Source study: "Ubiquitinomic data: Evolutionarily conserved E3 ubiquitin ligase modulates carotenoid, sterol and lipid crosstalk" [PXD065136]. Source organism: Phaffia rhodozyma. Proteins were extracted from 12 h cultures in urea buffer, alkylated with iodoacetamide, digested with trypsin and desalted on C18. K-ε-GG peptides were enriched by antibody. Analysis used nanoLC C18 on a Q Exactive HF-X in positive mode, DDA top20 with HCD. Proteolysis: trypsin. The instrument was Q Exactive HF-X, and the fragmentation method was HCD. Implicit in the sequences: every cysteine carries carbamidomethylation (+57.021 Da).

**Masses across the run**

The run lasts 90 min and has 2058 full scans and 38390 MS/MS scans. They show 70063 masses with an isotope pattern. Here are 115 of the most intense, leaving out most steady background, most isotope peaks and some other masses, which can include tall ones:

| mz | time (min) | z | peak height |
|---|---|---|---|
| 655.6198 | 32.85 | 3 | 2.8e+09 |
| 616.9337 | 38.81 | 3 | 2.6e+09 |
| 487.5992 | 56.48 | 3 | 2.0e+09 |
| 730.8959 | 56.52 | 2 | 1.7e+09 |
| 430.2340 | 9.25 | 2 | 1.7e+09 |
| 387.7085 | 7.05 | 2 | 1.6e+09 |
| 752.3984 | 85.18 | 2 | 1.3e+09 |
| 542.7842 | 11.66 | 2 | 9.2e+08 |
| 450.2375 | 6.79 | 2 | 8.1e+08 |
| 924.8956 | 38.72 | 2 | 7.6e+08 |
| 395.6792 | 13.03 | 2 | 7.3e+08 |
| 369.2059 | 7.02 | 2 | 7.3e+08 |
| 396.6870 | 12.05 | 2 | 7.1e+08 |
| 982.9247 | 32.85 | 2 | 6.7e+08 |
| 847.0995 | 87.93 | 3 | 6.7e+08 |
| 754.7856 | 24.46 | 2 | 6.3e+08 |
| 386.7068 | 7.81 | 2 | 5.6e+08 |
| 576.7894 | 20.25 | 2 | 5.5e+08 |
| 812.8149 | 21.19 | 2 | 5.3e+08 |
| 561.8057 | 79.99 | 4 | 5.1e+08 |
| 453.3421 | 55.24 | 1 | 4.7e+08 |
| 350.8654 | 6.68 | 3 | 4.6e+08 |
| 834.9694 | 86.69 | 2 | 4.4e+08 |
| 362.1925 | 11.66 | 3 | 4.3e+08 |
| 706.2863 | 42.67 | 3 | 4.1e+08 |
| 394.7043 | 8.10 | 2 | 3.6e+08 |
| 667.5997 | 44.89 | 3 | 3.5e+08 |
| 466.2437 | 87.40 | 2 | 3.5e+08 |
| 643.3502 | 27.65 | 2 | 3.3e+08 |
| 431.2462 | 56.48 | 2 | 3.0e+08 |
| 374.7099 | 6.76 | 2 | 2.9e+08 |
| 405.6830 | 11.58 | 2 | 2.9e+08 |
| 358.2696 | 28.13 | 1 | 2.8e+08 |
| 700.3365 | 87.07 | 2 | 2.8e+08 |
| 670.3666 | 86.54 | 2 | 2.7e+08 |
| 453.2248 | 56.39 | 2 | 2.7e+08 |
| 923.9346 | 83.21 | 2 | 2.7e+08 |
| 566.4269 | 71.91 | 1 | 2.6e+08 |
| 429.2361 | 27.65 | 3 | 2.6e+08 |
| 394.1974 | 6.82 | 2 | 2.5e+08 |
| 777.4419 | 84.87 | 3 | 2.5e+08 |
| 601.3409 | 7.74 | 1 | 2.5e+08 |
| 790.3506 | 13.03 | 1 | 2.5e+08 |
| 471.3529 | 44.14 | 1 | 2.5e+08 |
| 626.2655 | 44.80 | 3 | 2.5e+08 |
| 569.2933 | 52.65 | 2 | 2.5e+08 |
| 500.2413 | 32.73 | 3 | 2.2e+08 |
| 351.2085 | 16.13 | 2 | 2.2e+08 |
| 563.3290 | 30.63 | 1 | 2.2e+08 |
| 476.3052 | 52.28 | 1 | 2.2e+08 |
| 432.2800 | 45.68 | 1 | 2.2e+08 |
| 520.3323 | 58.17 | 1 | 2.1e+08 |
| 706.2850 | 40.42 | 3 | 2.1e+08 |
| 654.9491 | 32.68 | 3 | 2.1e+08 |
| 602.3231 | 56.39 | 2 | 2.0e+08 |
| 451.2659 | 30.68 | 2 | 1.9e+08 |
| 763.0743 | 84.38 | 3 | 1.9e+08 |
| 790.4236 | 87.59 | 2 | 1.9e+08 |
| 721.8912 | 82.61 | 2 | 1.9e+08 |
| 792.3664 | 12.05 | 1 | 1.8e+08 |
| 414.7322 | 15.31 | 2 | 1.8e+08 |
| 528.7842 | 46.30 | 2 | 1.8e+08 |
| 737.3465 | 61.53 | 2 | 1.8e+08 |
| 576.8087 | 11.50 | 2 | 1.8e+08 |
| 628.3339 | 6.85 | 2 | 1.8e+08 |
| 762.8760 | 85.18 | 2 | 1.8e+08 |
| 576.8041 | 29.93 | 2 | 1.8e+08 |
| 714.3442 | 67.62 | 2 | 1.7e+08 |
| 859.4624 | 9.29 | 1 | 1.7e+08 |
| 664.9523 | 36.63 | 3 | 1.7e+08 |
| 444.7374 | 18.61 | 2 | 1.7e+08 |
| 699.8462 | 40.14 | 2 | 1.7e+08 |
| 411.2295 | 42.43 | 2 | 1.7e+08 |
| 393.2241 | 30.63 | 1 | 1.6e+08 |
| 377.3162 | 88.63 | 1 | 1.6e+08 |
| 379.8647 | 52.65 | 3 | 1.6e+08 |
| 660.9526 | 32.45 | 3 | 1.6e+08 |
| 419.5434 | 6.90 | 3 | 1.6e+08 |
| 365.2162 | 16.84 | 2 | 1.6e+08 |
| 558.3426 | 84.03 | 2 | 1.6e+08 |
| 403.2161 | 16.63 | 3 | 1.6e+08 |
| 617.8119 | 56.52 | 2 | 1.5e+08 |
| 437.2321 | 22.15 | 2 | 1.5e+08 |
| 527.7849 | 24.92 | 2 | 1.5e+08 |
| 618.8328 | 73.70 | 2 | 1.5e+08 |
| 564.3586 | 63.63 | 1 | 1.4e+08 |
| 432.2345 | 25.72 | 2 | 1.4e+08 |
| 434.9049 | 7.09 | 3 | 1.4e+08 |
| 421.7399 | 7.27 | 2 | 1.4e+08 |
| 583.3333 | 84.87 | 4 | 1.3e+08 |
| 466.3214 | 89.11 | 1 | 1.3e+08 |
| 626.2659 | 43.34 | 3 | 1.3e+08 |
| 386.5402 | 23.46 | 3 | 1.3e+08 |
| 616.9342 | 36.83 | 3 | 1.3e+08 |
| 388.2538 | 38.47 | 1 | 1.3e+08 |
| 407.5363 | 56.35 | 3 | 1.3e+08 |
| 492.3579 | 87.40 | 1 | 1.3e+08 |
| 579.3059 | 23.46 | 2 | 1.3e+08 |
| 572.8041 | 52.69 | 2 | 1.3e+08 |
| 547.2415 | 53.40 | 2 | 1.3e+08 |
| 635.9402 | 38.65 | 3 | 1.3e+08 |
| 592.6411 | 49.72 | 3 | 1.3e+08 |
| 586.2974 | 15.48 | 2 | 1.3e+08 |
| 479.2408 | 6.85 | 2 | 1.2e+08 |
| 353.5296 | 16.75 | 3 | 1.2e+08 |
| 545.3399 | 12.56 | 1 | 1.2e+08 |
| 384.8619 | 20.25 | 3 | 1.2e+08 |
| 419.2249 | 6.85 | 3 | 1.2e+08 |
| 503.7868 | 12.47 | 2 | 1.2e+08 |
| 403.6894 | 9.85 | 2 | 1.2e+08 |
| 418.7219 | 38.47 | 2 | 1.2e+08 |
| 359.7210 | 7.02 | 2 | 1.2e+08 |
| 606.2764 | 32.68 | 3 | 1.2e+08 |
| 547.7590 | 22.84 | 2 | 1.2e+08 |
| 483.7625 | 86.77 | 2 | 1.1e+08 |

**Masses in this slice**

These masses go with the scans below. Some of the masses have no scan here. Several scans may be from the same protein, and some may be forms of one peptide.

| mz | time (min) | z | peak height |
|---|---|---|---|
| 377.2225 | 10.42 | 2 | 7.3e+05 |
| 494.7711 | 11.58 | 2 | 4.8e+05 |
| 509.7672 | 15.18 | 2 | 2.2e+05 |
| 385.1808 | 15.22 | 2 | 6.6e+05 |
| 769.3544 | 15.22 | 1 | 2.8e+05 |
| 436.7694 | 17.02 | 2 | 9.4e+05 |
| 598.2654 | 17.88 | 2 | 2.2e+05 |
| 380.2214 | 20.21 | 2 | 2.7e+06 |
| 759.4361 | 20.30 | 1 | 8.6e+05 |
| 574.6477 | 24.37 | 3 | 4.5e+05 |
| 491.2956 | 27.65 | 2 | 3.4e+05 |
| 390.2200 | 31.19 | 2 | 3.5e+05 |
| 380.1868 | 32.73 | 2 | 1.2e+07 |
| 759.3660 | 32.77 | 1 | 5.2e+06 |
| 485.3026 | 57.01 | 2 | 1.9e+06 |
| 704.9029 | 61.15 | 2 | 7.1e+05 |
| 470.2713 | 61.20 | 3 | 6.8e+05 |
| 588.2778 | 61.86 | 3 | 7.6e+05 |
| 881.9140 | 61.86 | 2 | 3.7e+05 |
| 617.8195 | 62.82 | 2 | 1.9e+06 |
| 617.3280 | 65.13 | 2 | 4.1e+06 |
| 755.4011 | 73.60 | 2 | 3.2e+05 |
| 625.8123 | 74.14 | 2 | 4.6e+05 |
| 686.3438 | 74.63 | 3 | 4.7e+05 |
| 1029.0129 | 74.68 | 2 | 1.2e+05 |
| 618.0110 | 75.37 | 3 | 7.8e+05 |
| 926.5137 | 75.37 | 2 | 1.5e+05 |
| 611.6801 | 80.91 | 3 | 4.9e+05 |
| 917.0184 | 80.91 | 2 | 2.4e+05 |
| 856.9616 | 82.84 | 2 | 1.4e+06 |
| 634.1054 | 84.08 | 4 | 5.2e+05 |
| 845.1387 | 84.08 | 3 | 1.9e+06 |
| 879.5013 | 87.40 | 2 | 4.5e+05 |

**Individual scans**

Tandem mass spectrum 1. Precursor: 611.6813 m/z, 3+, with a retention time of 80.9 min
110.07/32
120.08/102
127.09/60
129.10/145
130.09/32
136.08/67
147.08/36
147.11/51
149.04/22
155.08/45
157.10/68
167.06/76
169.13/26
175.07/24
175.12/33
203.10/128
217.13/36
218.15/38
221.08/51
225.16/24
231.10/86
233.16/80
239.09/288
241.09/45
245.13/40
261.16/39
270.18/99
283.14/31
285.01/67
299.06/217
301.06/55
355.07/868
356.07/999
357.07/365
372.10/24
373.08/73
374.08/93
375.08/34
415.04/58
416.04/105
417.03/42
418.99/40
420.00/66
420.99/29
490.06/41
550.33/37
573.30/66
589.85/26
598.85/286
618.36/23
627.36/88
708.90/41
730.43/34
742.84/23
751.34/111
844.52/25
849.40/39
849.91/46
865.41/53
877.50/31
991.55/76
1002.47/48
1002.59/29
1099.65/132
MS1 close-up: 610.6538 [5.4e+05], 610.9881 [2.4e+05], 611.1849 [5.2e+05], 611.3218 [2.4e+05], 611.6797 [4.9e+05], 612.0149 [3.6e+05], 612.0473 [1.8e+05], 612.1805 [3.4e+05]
Shortlist:
1. GVLFYGPPGTGK[GG]TLLAK (near certain, 98%)
Protein: Aaa atpase (A0A0F7SSW6, Phaffia rhodozyma)
Peak assignments: 120.08 [immonium F] | 129.10 [a2] | 130.09 [y1-17] | 136.08 [immonium Y] | 147.11 [y1] | 157.10 [b2] | 218.15 [y2] | 270.18 [b3] | 550.33 [y10^2] | 589.85 [y11-18^2] | 598.85 [y11^2] | 618.36 [y12-18^2] | 627.36 [y12^2] | 708.90 [y13^2] | 844.52 [y7] | 1002.59 [y9] | 1099.65 [y10]

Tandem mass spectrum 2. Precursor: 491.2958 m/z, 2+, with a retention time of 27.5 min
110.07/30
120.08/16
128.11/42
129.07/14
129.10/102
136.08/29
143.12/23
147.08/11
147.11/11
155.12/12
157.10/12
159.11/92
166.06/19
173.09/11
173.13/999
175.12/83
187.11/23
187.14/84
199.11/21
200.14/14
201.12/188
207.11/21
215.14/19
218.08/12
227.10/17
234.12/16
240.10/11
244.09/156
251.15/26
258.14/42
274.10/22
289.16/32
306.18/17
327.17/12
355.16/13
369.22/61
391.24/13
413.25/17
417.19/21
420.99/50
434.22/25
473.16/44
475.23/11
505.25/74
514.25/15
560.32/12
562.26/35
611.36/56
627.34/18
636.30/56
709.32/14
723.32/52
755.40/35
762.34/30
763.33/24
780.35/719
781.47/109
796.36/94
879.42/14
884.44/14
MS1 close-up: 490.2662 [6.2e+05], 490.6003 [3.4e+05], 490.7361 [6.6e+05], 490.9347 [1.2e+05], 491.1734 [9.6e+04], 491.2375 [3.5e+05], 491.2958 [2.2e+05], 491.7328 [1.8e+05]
Shortlist:
1. SIGIK[GG]PPR (very likely, 95%)
Protein: Aaa atpase (A0A0F7SSW6, Phaffia rhodozyma)
Peak assignments: 173.13 [a2] | 175.12 [y1] | 201.12 [b2] | 258.14 [b3] | 306.18 [y4^2] | 369.22 [y3] | 391.24 [y6^2] | 413.25 [internal-GIK[GG]] | 611.36 [y4] | 781.47 [y6]

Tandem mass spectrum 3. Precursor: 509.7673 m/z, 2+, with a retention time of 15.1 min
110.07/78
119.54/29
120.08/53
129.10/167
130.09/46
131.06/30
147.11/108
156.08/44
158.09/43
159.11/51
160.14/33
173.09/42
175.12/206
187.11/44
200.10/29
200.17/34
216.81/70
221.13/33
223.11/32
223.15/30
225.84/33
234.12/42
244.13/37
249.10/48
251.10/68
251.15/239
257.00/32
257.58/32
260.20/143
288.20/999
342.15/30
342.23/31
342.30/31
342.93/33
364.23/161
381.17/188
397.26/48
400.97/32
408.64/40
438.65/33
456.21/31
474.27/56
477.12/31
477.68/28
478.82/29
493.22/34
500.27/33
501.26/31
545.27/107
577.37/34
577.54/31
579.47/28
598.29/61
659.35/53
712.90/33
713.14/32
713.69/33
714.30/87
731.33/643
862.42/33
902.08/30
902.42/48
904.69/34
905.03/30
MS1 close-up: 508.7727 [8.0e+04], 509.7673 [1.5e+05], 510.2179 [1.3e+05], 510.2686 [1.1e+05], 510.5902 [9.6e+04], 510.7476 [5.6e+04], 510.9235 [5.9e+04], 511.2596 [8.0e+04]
Shortlist:
1. RSVSDADIR (toss-up, 50%)
Protein: Aaa atpase (A0A0F7SSW6, Phaffia rhodozyma), if the peptide is right
Peak assignments: 158.09 [y1-17] | 159.11 [internal-SV-28] | 175.12 [y1] | 187.11 [internal-SV] | 288.20 [y2] | 474.27 [y4] | 545.27 [b5] | 598.29 [b6-18] | 714.30 [b7-17] | 731.33 [b7] | 862.42 [y8]

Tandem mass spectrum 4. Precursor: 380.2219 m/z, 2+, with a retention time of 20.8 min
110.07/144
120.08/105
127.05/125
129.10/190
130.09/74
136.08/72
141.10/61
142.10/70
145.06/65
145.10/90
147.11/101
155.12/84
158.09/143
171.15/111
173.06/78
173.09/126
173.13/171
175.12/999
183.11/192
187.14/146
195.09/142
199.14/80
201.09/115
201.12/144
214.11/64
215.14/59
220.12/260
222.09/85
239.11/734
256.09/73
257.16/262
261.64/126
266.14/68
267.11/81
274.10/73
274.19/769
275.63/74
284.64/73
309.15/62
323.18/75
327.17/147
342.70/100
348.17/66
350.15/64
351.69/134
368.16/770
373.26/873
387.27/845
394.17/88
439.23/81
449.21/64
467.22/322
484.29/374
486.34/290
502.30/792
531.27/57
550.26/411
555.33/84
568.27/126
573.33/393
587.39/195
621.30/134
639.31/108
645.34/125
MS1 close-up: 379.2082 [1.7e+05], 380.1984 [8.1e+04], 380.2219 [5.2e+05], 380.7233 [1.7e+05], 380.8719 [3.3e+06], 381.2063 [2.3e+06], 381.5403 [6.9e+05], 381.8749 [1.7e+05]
Shortlist:
1. GDTVIVR (near certain, 98%)
Protein: Aaa atpase (A0A0F7SSW6, Phaffia rhodozyma)
Peak assignments: 145.06 [a2] | 158.09 [y1-17] | 173.06 [b2] | 175.12 [y1] | 256.09 [b3-18] | 257.16 [y2-17] | 274.10 [b3] | 274.19 [y2] | 342.70 [y6-18^2] | 387.27 [y3] | 486.34 [y4] | 587.39 [y5]

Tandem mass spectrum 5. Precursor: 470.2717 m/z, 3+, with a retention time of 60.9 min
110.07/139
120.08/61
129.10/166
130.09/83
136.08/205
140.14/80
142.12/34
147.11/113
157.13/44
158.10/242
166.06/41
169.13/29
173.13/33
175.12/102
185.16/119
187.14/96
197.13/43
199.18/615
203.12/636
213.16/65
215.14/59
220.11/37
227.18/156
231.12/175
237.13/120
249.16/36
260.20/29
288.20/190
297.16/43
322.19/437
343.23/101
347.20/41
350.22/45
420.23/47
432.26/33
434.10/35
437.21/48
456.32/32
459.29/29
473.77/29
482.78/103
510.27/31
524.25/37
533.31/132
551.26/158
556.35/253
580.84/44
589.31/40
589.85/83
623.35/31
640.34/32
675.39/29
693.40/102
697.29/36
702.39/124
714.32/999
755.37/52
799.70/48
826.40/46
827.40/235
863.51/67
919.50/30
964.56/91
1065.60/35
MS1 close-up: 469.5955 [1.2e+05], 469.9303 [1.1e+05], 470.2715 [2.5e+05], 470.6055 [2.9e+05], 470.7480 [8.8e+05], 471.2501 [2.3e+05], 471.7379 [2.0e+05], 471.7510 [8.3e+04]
Shortlist:
1. MVLTTGLHPAQLK (near certain, 99%)
Protein: Pyrroline-5-carboxylate reductase (A0A0F7STQ9, Phaffia rhodozyma)
Peak assignments: 110.07 [immonium H] | 129.10 [y1-18] | 130.09 [y1-17] | 147.11 [y1] | 203.12 [a2] | 231.12 [b2] | 260.20 [y2] | 297.16 [internal-PAQ] | 347.20 [y6^2] | 432.26 [y8^2] | 459.29 [y4] | 473.77 [y9-18^2] | 482.78 [y9^2] | 533.31 [y10^2] | 556.35 [y5] | 580.84 [y11-18^2] | 589.85 [y11^2] | 693.40 [y6] | 863.51 [y8] | 964.56 [y9] | 1065.60 [y10]

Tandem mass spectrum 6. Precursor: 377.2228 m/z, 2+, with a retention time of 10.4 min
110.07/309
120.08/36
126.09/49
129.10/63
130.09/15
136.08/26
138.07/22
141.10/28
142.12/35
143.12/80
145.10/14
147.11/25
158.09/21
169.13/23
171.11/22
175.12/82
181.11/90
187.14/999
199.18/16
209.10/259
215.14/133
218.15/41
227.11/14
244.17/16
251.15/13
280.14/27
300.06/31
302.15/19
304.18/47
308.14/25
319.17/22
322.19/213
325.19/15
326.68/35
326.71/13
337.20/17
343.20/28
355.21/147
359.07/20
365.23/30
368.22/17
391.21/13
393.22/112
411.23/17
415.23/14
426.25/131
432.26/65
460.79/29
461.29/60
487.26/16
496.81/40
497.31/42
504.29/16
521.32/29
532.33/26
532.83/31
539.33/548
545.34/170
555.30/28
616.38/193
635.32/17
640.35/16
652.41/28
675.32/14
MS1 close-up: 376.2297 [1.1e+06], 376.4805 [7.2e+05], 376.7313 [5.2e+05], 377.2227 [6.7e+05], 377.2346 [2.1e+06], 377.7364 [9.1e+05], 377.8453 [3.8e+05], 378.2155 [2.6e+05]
Shortlist:
1. HAIIGSR (near certain, 99%)
Protein: Uncharacterized high-glucose-regulated protein (A0A0F7SKV4, Phaffia rhodozyma)
Peak assignments: 110.07 [immonium H] | 158.09 [y1-17] | 175.12 [y1] | 181.11 [a2] | 209.10 [b2] | 302.15 [y3-17] | 304.18 [b3-18] | 319.17 [y3] | 322.19 [b3] | 368.22 [precursor-18^2] | 415.23 [y4-17] | 432.26 [y4] | 545.34 [y5] | 616.38 [y6]

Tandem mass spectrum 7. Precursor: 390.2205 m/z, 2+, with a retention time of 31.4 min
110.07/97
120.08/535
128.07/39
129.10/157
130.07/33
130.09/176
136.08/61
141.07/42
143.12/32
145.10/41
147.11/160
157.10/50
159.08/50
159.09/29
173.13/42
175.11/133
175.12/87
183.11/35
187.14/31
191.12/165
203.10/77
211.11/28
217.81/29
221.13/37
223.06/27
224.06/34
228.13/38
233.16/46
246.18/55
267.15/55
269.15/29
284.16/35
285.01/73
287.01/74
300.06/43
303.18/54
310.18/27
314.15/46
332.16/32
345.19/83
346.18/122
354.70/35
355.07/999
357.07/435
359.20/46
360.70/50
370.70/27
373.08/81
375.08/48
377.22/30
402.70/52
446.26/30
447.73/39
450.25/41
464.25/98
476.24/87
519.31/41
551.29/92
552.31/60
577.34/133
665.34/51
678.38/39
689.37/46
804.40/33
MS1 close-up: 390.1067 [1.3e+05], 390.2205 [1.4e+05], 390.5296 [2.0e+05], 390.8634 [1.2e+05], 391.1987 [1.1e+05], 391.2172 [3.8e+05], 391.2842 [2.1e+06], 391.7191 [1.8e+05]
Shortlist:
1. TTLSMVK (near certain, 99%)
Protein: Probable RNA-binding protein 18 (A0A0F7SE44, Phaffia rhodozyma)
Peak assignments: 129.10 [y1-18] | 130.09 [y1-17] | 147.11 [y1] | 175.11 [a2] | 203.10 [b2] | 246.18 [y2] | 377.22 [y3] | 464.25 [y4] | 577.34 [y5] | 678.38 [y6]

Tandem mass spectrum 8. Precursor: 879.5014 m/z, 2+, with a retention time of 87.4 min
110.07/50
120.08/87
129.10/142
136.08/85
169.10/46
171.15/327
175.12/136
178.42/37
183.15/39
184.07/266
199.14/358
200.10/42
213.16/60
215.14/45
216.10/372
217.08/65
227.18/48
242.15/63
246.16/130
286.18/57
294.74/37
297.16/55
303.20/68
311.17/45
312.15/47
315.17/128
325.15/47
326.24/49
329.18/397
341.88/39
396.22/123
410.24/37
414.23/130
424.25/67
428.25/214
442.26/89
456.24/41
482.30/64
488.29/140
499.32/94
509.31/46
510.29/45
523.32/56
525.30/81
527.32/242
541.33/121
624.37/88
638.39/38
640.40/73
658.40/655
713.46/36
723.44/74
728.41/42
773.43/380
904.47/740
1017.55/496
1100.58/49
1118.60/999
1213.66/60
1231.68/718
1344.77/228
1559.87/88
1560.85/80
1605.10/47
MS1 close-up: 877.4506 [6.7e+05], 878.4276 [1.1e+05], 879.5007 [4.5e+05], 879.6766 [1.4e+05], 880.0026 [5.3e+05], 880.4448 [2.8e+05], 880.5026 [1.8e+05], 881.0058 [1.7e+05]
Shortlist:
1. VVSQLLTLMDGLK[GG]AR (near certain, 99%)
Protein: Aaa atpase (A0A0F7SSW6, Phaffia rhodozyma)
Peak assignments: 171.15 [a2] | 175.12 [y1] | 199.14 [b2] | 215.14 [internal-LT] | 216.10 [internal-SQ] | 227.18 [internal-LL] | 242.15 [internal-QL] | 246.16 [y2] | 286.18 [b3] | 297.16 [internal-VSQ-18] | 311.17 [internal-SQL-18] | 315.17 [internal-VSQ] | 329.18 [internal-SQL] | 396.22 [b4-18] | 414.23 [b4] | 428.25 [internal-VSQL] | 442.26 [internal-SQLL] | 488.29 [y3] | 499.32 [a5] | 509.31 [b5-18] | 510.29 [b5-17] | 527.32 [b5] | 640.40 [b6] | 658.40 [y5] | 723.44 [b7-18] | 728.41 [y12-17^2] | 773.43 [y6] | 904.47 [y7] | 1017.55 [y8] | 1100.58 [y9-18] | 1118.60 [y9] | 1213.66 [y10-18] | 1231.68 [y10] | 1344.77 [y11]

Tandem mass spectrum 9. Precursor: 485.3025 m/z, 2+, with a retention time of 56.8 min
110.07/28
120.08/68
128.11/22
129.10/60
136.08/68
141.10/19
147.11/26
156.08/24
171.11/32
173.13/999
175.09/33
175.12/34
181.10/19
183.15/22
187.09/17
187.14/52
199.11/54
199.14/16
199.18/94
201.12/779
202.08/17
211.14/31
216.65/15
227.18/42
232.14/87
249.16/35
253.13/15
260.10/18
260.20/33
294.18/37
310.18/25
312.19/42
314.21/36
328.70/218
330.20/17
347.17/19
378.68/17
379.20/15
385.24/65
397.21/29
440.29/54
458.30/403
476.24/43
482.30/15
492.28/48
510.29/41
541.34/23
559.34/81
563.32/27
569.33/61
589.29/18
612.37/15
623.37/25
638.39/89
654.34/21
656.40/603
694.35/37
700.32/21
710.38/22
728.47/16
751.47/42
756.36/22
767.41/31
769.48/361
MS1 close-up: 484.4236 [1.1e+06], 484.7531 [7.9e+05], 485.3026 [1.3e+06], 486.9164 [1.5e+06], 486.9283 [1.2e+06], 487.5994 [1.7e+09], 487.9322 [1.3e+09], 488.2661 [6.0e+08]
Shortlist:
1. TVLPTPTLK (near certain, 99%)
Protein: Phosphatidylinositol transfer protein PDR16 and related proteins (A0A0F7SJY5, Phaffia rhodozyma)
Peak assignments: 129.10 [y1-18] | 147.11 [y1] | 171.11 [internal-PT-28] | 173.13 [a2] | 181.10 [internal-PT-18] | 183.15 [internal-LP-28] | 199.11 [internal-PT] | 201.12 [b2] | 211.14 [internal-LP] | 260.20 [y2] | 294.18 [internal-LPT-18] | 312.19 [internal-LPT] | 314.21 [b3] | 328.70 [y6^2] | 385.24 [y7^2] | 397.21 [internal-PTPT] | 440.29 [y4-18] | 458.30 [y4] | 510.29 [internal-PTPTL] | 541.34 [y5-18] | 559.34 [y5] | 638.39 [y6-18] | 656.40 [y6] | 751.47 [y7-18] | 769.48 [y7]

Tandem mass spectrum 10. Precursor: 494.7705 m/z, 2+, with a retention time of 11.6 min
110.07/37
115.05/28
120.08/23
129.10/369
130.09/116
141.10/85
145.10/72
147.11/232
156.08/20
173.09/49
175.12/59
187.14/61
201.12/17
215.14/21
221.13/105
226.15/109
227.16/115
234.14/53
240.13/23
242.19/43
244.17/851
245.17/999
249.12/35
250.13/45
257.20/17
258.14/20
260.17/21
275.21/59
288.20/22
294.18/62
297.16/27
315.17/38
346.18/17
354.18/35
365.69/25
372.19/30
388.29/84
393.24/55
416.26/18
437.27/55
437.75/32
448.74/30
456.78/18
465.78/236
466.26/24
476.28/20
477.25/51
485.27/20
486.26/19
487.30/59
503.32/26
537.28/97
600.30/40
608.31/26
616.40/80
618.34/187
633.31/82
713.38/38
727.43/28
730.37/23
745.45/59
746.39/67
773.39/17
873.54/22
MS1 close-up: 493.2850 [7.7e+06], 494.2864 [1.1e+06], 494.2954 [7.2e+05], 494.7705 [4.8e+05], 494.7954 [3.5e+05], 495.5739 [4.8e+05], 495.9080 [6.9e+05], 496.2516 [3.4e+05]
Shortlist:
1. K[GG]QMAQIR (very likely, 90%)
Protein: Aaa atpase (A0A0F7SSW6, Phaffia rhodozyma)
Peak assignments: 175.12 [y1] | 288.20 [y2] | 354.18 [b2-17] | 416.26 [y3] | 486.26 [precursor-17^2] | 487.30 [y4] | 618.34 [y5] | 746.39 [y6]

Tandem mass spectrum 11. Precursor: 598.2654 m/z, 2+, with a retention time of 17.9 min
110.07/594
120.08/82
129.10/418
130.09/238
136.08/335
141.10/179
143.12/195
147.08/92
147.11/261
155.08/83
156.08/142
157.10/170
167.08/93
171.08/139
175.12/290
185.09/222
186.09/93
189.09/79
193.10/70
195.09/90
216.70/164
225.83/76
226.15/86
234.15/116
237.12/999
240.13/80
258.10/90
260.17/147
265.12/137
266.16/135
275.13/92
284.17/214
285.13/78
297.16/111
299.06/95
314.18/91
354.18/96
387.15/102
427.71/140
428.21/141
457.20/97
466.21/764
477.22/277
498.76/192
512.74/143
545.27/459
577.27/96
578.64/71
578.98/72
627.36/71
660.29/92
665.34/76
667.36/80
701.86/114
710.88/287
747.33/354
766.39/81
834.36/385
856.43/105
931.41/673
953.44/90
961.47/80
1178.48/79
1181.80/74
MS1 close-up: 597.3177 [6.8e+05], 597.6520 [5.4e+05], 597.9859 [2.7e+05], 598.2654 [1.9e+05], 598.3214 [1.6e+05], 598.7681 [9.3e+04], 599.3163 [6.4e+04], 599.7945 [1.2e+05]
Shortlist:
1. TYPSSDGPTDR (near certain, 99%)
Protein: Peroxisomal membrane protein PEX14 (PEX14, A0A1I9Q736, Phaffia rhodozyma)
Peak assignments: 136.08 [immonium Y] | 175.12 [y1] | 237.12 [a2] | 265.12 [b2] | 387.15 [internal-PSSD] | 457.20 [y9-18^2] | 466.21 [y9^2] | 545.27 [y5] | 660.29 [y6] | 747.33 [y7] | 834.36 [y8] | 931.41 [y9]

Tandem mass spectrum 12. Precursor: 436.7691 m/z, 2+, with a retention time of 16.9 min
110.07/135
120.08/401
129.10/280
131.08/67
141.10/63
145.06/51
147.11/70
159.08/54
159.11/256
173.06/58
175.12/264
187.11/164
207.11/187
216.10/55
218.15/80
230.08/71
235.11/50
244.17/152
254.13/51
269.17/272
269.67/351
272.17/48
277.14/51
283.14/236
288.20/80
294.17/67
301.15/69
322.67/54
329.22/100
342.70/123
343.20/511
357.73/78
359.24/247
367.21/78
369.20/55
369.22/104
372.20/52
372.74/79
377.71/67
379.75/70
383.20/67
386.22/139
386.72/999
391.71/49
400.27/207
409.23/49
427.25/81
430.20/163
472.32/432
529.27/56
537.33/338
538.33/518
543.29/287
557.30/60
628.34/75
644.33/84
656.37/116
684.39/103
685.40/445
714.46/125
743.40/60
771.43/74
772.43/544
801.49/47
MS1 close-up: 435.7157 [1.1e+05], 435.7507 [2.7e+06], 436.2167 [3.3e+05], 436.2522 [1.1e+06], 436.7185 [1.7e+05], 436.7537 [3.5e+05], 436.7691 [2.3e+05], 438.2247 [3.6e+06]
Shortlist:
1. ASK[GG]LAIR (likely, 80%)
2. ASK[GG]IALR (long shot, 10%)
Protein: Aaa atpase (A0A0F7SSW6, Phaffia rhodozyma)
Peak assignments, assuming the first: 131.08 [a2] | 159.08 [b2] | 175.12 [y1] | 288.20 [y2] | 357.73 [y5^2] | 359.24 [y3] | 383.20 [b3-18] | 472.32 [y4] | 714.46 [y5] | 801.49 [y6]

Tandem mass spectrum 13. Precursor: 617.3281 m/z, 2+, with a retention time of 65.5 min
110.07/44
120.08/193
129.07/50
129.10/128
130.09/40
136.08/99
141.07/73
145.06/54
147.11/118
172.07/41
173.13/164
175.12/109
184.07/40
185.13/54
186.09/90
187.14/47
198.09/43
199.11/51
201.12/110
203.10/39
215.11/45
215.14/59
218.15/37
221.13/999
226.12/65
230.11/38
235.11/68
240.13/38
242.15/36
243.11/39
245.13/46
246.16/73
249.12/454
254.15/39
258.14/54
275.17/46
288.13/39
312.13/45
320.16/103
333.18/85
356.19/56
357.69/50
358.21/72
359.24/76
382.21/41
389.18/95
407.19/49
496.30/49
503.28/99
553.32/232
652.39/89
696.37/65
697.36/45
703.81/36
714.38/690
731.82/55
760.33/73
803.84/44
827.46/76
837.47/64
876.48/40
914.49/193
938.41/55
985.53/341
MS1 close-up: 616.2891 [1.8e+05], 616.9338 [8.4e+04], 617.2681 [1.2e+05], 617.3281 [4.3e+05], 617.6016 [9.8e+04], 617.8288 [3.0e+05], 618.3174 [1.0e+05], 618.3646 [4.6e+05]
Shortlist:
1. TFASLPNGIGEK (near certain, 99%)
Protein: Pyrroline-5-carboxylate reductase (A0A0F7STQ9, Phaffia rhodozyma)
Peak assignments: 120.08 [immonium F] | 129.10 [y1-18] | 130.09 [y1-17] | 147.11 [y1] | 172.07 [internal-NG] | 173.13 [internal-SL-28] | 201.12 [internal-SL] | 221.13 [a2] | 249.12 [b2] | 258.14 [y2-18] | 320.16 [b3] | 333.18 [y3] | 357.69 [y7^2] | 382.21 [internal-LPNG] | 389.18 [b4-18] | 407.19 [b4] | 503.28 [y5] | 696.37 [y7-18] | 697.36 [y7-17] | 714.38 [y7] | 827.46 [y8] | 914.49 [y9] | 985.53 [y10]

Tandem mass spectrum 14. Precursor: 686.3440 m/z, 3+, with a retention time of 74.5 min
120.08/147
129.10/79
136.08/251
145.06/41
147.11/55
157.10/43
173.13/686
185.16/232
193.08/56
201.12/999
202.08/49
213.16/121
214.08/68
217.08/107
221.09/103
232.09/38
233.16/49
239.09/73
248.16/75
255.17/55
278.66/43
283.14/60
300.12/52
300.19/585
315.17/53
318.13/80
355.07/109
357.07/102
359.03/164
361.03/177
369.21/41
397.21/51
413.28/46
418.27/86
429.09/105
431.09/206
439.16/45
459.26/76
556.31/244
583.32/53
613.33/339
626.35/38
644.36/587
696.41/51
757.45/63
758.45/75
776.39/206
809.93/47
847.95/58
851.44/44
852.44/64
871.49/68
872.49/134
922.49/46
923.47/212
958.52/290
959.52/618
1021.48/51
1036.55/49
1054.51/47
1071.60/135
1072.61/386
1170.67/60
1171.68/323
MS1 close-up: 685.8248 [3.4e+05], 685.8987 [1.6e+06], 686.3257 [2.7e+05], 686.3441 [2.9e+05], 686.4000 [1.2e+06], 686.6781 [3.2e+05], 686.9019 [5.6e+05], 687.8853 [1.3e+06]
Shortlist:
1. YGMSPSK[GG]GVLFYGPPGTGK (near certain, 99%)
Protein: Aaa atpase (A0A0F7SSW6, Phaffia rhodozyma)
Peak assignments: 120.08 [immonium F] | 129.10 [y1-18] | 136.08 [immonium Y] | 147.11 [y1] | 221.09 [b2] | 278.66 [y6^2] | 439.16 [b4] | 459.26 [y5] | 556.31 [y6] | 613.33 [y7] | 776.39 [y8] | 809.93 [y15^2] | 1021.48 [b9] | 1036.55 [y10]
Apparently also in the isolation window: TVVISNIPEGLTK/2 at m/z 685.90, with 201.12 [b2] | 248.16 [y2] | 300.19 [b3] | 413.28 [b4] | 418.27 [y4] | 644.36 [y6] | 757.45 [y7] | 871.49 [y8] | 958.52 [y9] | 1071.60 [y10] | 1170.67 [y11]

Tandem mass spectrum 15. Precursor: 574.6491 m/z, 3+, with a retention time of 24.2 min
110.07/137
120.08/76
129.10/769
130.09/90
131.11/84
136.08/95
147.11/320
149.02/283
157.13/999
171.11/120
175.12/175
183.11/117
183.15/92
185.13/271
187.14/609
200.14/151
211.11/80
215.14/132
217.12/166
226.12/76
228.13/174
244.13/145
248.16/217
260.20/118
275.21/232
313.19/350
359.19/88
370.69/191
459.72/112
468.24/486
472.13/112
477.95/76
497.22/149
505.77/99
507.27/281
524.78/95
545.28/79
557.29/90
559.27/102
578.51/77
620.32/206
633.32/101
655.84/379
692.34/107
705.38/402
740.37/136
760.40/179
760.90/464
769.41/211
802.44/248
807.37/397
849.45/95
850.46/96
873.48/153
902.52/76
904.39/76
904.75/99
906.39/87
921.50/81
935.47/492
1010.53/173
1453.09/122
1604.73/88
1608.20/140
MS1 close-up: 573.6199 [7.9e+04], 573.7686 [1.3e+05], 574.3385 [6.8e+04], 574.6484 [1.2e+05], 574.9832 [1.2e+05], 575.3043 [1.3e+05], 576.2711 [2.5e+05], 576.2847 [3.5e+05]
Shortlist:
1. AIQVATQHAGGLGQDKK (near certain, 99%)
Protein: Pyrroline-5-carboxylate reductase (A0A0F7STQ9, Phaffia rhodozyma)
Peak assignments: 110.07 [immonium H] | 129.10 [y1-18] | 130.09 [y1-17] | 147.11 [y1] | 157.13 [a2] | 185.13 [b2] | 228.13 [internal-GGL] | 275.21 [y2] | 313.19 [b3] | 505.77 [y10^2] | 620.32 [y12^2] | 655.84 [y13^2] | 705.38 [y14^2] | 760.40 [y15-18^2] | 760.90 [y15-17^2] | 769.41 [y15^2] | 802.44 [y8] | 849.45 [b8] | 850.46 [b8 iso1] | 873.48 [y9] | 1010.53 [y10]

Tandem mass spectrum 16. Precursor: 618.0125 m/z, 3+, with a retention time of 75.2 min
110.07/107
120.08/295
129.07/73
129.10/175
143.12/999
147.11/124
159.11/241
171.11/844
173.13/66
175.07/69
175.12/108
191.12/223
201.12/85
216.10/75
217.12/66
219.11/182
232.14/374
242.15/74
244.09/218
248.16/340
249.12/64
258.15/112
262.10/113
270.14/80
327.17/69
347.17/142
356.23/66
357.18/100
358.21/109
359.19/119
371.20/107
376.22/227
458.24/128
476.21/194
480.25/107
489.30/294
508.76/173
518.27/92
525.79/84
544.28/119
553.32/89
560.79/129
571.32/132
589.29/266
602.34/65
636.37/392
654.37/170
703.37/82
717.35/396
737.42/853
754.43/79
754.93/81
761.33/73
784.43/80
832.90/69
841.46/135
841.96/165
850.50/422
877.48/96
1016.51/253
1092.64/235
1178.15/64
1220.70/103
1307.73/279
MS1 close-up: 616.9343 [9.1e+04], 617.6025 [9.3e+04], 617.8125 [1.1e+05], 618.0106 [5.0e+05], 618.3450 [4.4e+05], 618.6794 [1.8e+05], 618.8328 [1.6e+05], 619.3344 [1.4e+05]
Shortlist:
1. VASSSLSQK[GG]ITFLQTK (near certain, 99%)
Protein: Peroxisomal membrane protein PEX14 (PEX14, A0A1I9Q736, Phaffia rhodozyma)
Peak assignments: 120.08 [immonium F] | 129.10 [y1-18] | 143.12 [a2] | 147.11 [y1] | 171.11 [b2] | 173.13 [internal-SL-28] | 175.07 [internal-SS] | 201.12 [internal-SL] | 216.10 [internal-SQ] | 242.15 [internal-LQ] | 244.09 [internal-SSS-18] | 248.16 [y2] | 249.12 [internal-TF] | 258.15 [b3] | 262.10 [internal-SSS] | 327.17 [b4-18] | 356.23 [internal-K[GG]I] | 358.21 [y3-18] | 359.19 [y3-17] | 371.20 [internal-QK[GG]] | 376.22 [y3] | 458.24 [internal-SQK[GG]] | 489.30 [y4] | 571.32 [internal-LSQK[GG]] | 602.34 [y9-17^2] | 636.37 [y5] | 654.37 [y10^2] | 737.42 [y6] | 754.43 [y12^2] | 754.93 [y12^2 iso1] | 841.46 [y14^2] | 841.96 [y14^2 iso1] | 850.50 [y7] | 1092.64 [y8] | 1220.70 [y9] | 1307.73 [y10]

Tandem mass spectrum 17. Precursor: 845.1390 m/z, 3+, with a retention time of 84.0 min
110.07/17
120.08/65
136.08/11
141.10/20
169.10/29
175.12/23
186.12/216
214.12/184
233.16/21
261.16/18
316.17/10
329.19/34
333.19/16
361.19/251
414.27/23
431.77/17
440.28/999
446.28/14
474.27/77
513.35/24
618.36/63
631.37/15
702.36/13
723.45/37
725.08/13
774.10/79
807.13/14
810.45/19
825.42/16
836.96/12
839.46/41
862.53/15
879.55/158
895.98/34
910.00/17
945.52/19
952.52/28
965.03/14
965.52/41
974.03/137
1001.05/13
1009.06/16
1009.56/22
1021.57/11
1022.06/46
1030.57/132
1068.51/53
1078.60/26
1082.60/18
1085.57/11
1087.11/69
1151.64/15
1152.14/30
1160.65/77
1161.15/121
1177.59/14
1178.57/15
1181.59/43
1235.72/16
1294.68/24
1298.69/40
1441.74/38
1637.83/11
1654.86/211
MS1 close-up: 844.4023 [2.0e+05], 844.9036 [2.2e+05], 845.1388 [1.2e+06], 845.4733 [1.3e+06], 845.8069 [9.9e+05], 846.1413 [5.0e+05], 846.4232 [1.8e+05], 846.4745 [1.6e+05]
Shortlist:
1. NVFIIGATNRPDQLDPALLRPGR (near certain, 99%)
Protein: Aaa atpase (A0A0F7SSW6, Phaffia rhodozyma)
Peak assignments: 120.08 [immonium F] | 141.10 [internal-PA-28] | 169.10 [internal-PA] | 175.12 [y1] | 186.12 [a2] | 214.12 [b2] | 233.16 [internal-FI-28] | 261.16 [internal-FI] | 329.19 [y3] | 333.19 [a3] | 361.19 [b3] | 431.77 [y8-17^2] | 440.28 [y8^2] | 446.28 [a4] | 474.27 [b4] | 618.36 [y11^2] | 725.08 [y20^3] | 774.10 [y21^3] | 807.13 [y22^3] | 839.46 [precursor-17^3] | 862.53 [y8-17] | 879.55 [y8] | 910.00 [y16^2] | 945.52 [y17^2] | 965.03 [y18-18^2] | 965.52 [y18-17^2] | 974.03 [y18^2] | 1021.57 [y19-18^2] | 1022.06 [y19-17^2] | 1030.57 [y19^2] | 1078.60 [y20-17^2] | 1087.11 [y20^2] | 1151.64 [b21^2] | 1152.14 [y21-17^2] | 1160.65 [y21^2] | 1161.15 [y21^2 iso1] | 1235.72 [y11] | 1298.69 [b12] | 1637.83 [b15-17] | 1654.86 [b15]

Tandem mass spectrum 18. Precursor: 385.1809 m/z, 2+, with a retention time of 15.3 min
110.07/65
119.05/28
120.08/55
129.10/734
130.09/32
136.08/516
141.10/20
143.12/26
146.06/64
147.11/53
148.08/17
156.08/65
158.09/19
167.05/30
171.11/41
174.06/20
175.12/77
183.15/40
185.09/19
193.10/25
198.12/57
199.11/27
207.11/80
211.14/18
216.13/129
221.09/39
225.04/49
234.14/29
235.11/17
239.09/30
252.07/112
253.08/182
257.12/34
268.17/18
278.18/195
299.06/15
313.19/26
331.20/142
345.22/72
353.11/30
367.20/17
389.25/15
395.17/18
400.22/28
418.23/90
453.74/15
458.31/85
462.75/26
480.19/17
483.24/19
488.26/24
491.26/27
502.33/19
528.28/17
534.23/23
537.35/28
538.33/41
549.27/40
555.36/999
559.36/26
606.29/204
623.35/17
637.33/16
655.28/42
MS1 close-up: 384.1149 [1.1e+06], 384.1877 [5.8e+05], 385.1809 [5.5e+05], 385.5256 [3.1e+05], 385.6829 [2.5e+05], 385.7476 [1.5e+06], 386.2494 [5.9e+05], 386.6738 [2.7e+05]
Shortlist:
1. YGMSPSK (near certain, 99%)
Protein: Aaa atpase (A0A0F7SSW6, Phaffia rhodozyma)
Peak assignments: 129.10 [y1-18] | 130.09 [y1-17] | 136.08 [immonium Y] | 147.11 [y1] | 193.10 [a2] | 216.13 [y2-18] | 221.09 [b2] | 234.14 [y2] | 313.19 [y3-18] | 331.20 [y3] | 400.22 [y4-18] | 418.23 [y4] | 549.27 [y5] | 606.29 [y6]

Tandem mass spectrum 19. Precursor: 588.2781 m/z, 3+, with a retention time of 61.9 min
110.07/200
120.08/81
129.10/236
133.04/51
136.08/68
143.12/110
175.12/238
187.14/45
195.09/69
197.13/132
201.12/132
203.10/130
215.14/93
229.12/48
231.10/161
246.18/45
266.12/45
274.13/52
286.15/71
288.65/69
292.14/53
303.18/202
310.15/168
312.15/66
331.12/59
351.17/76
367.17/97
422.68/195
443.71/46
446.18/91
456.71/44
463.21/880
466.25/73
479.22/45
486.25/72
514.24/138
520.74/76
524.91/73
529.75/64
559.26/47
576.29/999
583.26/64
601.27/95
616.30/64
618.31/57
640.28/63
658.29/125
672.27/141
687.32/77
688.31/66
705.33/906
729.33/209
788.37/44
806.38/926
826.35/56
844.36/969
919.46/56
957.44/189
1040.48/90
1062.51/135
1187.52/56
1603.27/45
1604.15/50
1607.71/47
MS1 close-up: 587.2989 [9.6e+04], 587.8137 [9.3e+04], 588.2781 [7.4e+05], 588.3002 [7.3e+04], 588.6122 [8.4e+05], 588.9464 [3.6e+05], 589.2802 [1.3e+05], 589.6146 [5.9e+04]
Shortlist:
1. ATHGFSGADLTEICQR (near certain, 99%)
Protein: Aaa atpase (A0A0F7SSW6, Phaffia rhodozyma)
Peak assignments: 110.07 [immonium H] | 120.08 [immonium F] | 133.04 [immonium C(cam)] | 175.12 [y1] | 187.14 [internal-LT-28] | 195.09 [internal-HG] | 197.13 [internal-LT-18] | 201.12 [internal-DL-28] | 203.10 [internal-TE-28] | 215.14 [internal-LT] | 229.12 [internal-DL] | 231.10 [internal-TE] | 286.15 [y2-17] | 288.65 [y4^2] | 292.14 [b3-18] | 303.18 [y2] | 310.15 [b3] | 331.12 [internal-SGAD] | 367.17 [b4] | 422.68 [b9^2] | 446.18 [y3-17] | 463.21 [y3] | 479.22 [b10^2] | 486.25 [a5] | 514.24 [b5] | 520.74 [b11-18^2] | 529.75 [b11^2] | 559.26 [y4-17] | 576.29 [y4] | 583.26 [b6-18] | 601.27 [b6] | 640.28 [b7-18] | 658.29 [b7] | 687.32 [y5-18] | 705.33 [y5] | 729.33 [b8] | 788.37 [y6-18] | 806.38 [y6] | 826.35 [b9-18] | 844.36 [b9] | 919.46 [y7] | 957.44 [b10] | 1040.48 [b11-18] | 1187.52 [b12]

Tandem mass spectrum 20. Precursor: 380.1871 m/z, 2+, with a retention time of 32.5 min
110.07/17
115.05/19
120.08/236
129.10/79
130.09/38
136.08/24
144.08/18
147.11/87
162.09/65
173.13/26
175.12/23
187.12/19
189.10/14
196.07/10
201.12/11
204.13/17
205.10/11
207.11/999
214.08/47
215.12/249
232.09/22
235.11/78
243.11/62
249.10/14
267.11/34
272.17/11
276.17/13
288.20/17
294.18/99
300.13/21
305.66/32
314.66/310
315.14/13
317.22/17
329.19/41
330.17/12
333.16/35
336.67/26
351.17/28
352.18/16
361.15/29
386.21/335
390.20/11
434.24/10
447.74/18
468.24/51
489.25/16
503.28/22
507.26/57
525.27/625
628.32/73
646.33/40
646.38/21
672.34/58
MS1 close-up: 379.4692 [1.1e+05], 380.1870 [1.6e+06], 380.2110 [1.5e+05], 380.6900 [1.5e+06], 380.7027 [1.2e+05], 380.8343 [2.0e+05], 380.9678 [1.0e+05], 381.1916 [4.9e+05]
Shortlist:
1. SFGSSFK (near certain, 98%)
Protein: Aaa atpase (A0A0F7SSW6, Phaffia rhodozyma)
Peak assignments: 120.08 [immonium F] | 129.10 [y1-18] | 130.09 [y1-17] | 147.11 [y1] | 205.10 [internal-FG] | 207.11 [a2] | 214.08 [internal-GSS-18] | 232.09 [internal-GSS] | 235.11 [b2] | 276.17 [y2-18] | 294.18 [y2] | 336.67 [y6^2] | 361.15 [b4-18] | 468.24 [y4] | 507.26 [y5-18] | 525.27 [y5] | 672.34 [y6]

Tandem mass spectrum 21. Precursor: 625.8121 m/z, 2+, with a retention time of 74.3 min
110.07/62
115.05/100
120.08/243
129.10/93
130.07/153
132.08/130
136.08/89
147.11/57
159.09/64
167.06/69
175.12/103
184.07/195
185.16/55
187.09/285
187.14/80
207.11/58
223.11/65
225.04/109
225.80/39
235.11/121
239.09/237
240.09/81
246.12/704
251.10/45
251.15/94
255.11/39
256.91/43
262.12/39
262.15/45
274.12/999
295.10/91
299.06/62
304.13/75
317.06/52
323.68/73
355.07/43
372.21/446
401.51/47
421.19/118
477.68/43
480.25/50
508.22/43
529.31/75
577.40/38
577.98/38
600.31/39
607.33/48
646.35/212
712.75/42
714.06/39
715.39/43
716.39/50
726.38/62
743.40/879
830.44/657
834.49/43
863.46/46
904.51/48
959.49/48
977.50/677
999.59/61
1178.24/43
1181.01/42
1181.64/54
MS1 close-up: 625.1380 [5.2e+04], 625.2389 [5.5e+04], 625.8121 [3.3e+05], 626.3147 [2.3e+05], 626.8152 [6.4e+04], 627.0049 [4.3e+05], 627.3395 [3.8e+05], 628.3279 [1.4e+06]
Shortlist:
1. SWFSPPTSVSR (near certain, 99%)
Protein: Uncharacterized conserved protein BC10 (Implicated in bladder cancer in humans) (A0A0F7SFR7, Phaffia rhodozyma)
Peak assignments: 120.08 [immonium F] | 159.09 [immonium W] | 175.12 [y1] | 207.11 [internal-FS-28] | 235.11 [internal-FS] | 246.12 [a2] | 262.15 [y2] | 274.12 [b2] | 323.68 [y6^2] | 372.21 [y7^2] | 421.19 [b3] | 480.25 [y9-18^2] | 508.22 [b4] | 646.35 [y6] | 726.38 [y7-17] | 743.40 [y7] | 830.44 [y8] | 959.49 [y9-18] | 977.50 [y9]

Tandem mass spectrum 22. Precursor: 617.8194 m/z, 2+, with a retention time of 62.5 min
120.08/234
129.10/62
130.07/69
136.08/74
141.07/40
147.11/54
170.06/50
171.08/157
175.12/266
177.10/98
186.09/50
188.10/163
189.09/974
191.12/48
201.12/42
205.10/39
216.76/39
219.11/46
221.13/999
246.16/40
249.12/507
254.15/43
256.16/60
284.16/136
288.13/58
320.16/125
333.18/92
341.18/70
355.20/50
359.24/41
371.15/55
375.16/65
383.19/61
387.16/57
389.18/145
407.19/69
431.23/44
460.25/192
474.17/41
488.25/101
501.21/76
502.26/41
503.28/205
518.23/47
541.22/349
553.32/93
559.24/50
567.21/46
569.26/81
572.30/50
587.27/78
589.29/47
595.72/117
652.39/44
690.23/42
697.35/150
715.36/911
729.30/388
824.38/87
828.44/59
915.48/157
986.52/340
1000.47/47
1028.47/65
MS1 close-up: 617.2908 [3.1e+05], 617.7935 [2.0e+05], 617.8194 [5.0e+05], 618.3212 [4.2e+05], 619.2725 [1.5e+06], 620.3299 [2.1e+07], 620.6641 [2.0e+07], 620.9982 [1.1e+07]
Against scan 13, this peptide measures about 0.98 Da heavier. The peaks in common include that scan's b2, b3, b4, y1, y3 and y5. Moved by the same mass: that scan's y7 to 715.36, y8 to 828.44, y9 to 915.48, y10 to 986.52.
Shortlist:
1. TFASLPN[Deamidated]GIGEK (near certain, 98%)
Protein: Pyrroline-5-carboxylate reductase (A0A0F7STQ9, Phaffia rhodozyma)
Peak assignments: 120.08 [immonium F] | 129.10 [y1-18] | 147.11 [y1] | 191.12 [internal-FA-28] | 201.12 [internal-SL] | 219.11 [internal-FA] | 221.13 [a2] | 249.12 [b2] | 320.16 [b3] | 333.18 [y3] | 383.19 [internal-LPN[Deamidated]G] | 389.18 [b4-18] | 407.19 [b4] | 502.26 [b5-18] | 503.28 [y5] | 569.26 [internal-PN[Deamidated]GIGE] | 697.35 [y7-18] | 715.36 [y7] | 828.44 [y8] | 915.48 [y9] | 986.52 [y10]

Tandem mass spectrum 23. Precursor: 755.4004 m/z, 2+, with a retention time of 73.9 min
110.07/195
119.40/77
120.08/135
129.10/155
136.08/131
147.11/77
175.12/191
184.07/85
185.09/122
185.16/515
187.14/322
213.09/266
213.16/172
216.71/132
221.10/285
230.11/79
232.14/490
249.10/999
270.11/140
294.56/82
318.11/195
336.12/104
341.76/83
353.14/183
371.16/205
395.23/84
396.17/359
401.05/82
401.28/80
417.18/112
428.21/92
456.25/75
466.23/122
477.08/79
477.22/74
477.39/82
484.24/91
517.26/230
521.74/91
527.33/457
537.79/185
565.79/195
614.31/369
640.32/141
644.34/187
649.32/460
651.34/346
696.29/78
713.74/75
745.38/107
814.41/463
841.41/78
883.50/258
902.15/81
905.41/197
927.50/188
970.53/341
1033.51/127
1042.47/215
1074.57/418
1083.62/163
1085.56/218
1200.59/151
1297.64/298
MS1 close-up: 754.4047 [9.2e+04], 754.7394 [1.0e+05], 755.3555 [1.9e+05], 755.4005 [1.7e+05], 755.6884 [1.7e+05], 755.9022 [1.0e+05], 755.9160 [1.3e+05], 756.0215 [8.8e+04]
Shortlist:
1. VIPDGTIYGAQFTK (near certain, 99%)
Protein: Uncharacterized protein (A0A0F7SMQ8, Phaffia rhodozyma)
Peak assignments: 120.08 [immonium F] | 129.10 [y1-18] | 136.08 [immonium Y] | 147.11 [y1] | 185.16 [a2] | 213.16 [b2] | 270.11 [internal-PDG] | 371.16 [internal-PDGT] | 395.23 [y3] | 484.24 [internal-PDGTI] | 640.32 [y12-18^2] | 649.32 [y12^2] | 651.34 [y6] | 814.41 [y7] | 927.50 [y8] | 1085.56 [y10] | 1200.59 [y11] | 1297.64 [y12]

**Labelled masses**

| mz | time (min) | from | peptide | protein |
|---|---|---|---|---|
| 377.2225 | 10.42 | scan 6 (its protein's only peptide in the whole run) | HAIIGSR | Uncharacterized high-glucose-regulated protein (A0A0F7SKV4) (rests on one peptide) |
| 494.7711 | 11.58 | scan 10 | K[GG]QMAQIR | Aaa atpase (A0A0F7SSW6) |
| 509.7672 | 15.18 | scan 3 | RSVSDADIR (uncertain) | Aaa atpase (A0A0F7SSW6), if the peptide is right |
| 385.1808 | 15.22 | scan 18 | YGMSPSK | Aaa atpase (A0A0F7SSW6) |
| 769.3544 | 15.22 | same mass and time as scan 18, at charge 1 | YGMSPSK | Aaa atpase (A0A0F7SSW6) |
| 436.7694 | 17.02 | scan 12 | ASK[GG]LAIR (I or L uncertain) | Aaa atpase (A0A0F7SSW6) |
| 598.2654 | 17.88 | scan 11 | TYPSSDGPTDR | PEX14 |
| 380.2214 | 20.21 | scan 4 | GDTVIVR | Aaa atpase (A0A0F7SSW6) |
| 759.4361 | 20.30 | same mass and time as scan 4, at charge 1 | GDTVIVR | Aaa atpase (A0A0F7SSW6) |
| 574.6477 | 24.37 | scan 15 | AIQVATQHAGGLGQDKK | Pyrroline-5-carboxylate reductase (A0A0F7STQ9) |
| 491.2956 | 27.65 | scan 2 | SIGIK[GG]PPR | Aaa atpase (A0A0F7SSW6) |
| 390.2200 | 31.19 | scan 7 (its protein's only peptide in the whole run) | TTLSMVK | Probable RNA-binding protein 18 (A0A0F7SE44) (rests on one peptide) |
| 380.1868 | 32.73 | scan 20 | SFGSSFK | Aaa atpase (A0A0F7SSW6) |
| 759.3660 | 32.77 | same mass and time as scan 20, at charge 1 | SFGSSFK | Aaa atpase (A0A0F7SSW6) |
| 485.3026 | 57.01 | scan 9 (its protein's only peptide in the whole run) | TVLPTPTLK | Phosphatidylinositol transfer protein PDR16 and related proteins (A0A0F7SJY5) (rests on one peptide) |
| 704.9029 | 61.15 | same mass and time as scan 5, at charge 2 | MVLTTGLHPAQLK | Pyrroline-5-carboxylate reductase (A0A0F7STQ9) |
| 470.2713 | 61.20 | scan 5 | MVLTTGLHPAQLK | Pyrroline-5-carboxylate reductase (A0A0F7STQ9) |
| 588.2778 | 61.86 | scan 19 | ATHGFSGADLTEICQR | Aaa atpase (A0A0F7SSW6) |
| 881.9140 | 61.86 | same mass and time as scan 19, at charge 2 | ATHGFSGADLTEICQR | Aaa atpase (A0A0F7SSW6) |
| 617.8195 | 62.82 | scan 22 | TFASLPN[Deamidated]GIGEK | Pyrroline-5-carboxylate reductase (A0A0F7STQ9) |
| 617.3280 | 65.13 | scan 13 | TFASLPNGIGEK | Pyrroline-5-carboxylate reductase (A0A0F7STQ9) |
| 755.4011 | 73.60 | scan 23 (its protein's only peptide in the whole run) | VIPDGTIYGAQFTK | Uncharacterized protein (A0A0F7SMQ8) (rests on one peptide) |
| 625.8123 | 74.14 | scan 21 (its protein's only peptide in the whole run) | SWFSPPTSVSR | Uncharacterized conserved protein BC10 (Implicated in bladder cancer in humans) (A0A0F7SFR7) (rests on one peptide) |
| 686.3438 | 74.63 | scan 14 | YGMSPSK[GG]GVLFYGPPGTGK | Aaa atpase (A0A0F7SSW6) |
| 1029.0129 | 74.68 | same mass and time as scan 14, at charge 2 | YGMSPSK[GG]GVLFYGPPGTGK | Aaa atpase (A0A0F7SSW6) |
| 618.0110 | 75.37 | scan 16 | VASSSLSQK[GG]ITFLQTK | PEX14 |
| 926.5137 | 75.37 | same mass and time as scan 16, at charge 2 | VASSSLSQK[GG]ITFLQTK | PEX14 |
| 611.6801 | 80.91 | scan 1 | GVLFYGPPGTGK[GG]TLLAK | Aaa atpase (A0A0F7SSW6) |
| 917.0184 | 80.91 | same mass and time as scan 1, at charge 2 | GVLFYGPPGTGK[GG]TLLAK | Aaa atpase (A0A0F7SSW6) |
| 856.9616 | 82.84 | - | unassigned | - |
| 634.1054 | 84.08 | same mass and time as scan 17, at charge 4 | NVFIIGATNRPDQLDPALLRPGR | Aaa atpase (A0A0F7SSW6) |
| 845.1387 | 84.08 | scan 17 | NVFIIGATNRPDQLDPALLRPGR | Aaa atpase (A0A0F7SSW6) |
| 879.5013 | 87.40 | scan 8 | VVSQLLTLMDGLK[GG]AR | Aaa atpase (A0A0F7SSW6) |

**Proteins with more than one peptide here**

- Scans 1, 2, 4, 8, 10, 12, 14, 17, 18, 19 and 20: 11 peptides of Aaa atpase (A0A0F7SSW6, Phaffia rhodozyma). These scans cover residues 55-61, 212-218, 233-240, 325-339, 507-530, 618-640, 680-702 and 781-787 of its 824 residues. Scan 3 may belong here too.
- Scans 5, 13, 15 and 22: 3 peptides of Pyrroline-5-carboxylate reductase (A0A0F7STQ9, Phaffia rhodozyma). These scans cover residues 75-86, 229-241 and 270-286 of its 286 residues.
- Scans 11 and 16: 2 peptides of Peroxisomal membrane protein PEX14 (PEX14, A0A1I9Q736, Phaffia rhodozyma). These scans cover residues 42-57 and 94-104 of its 370 residues.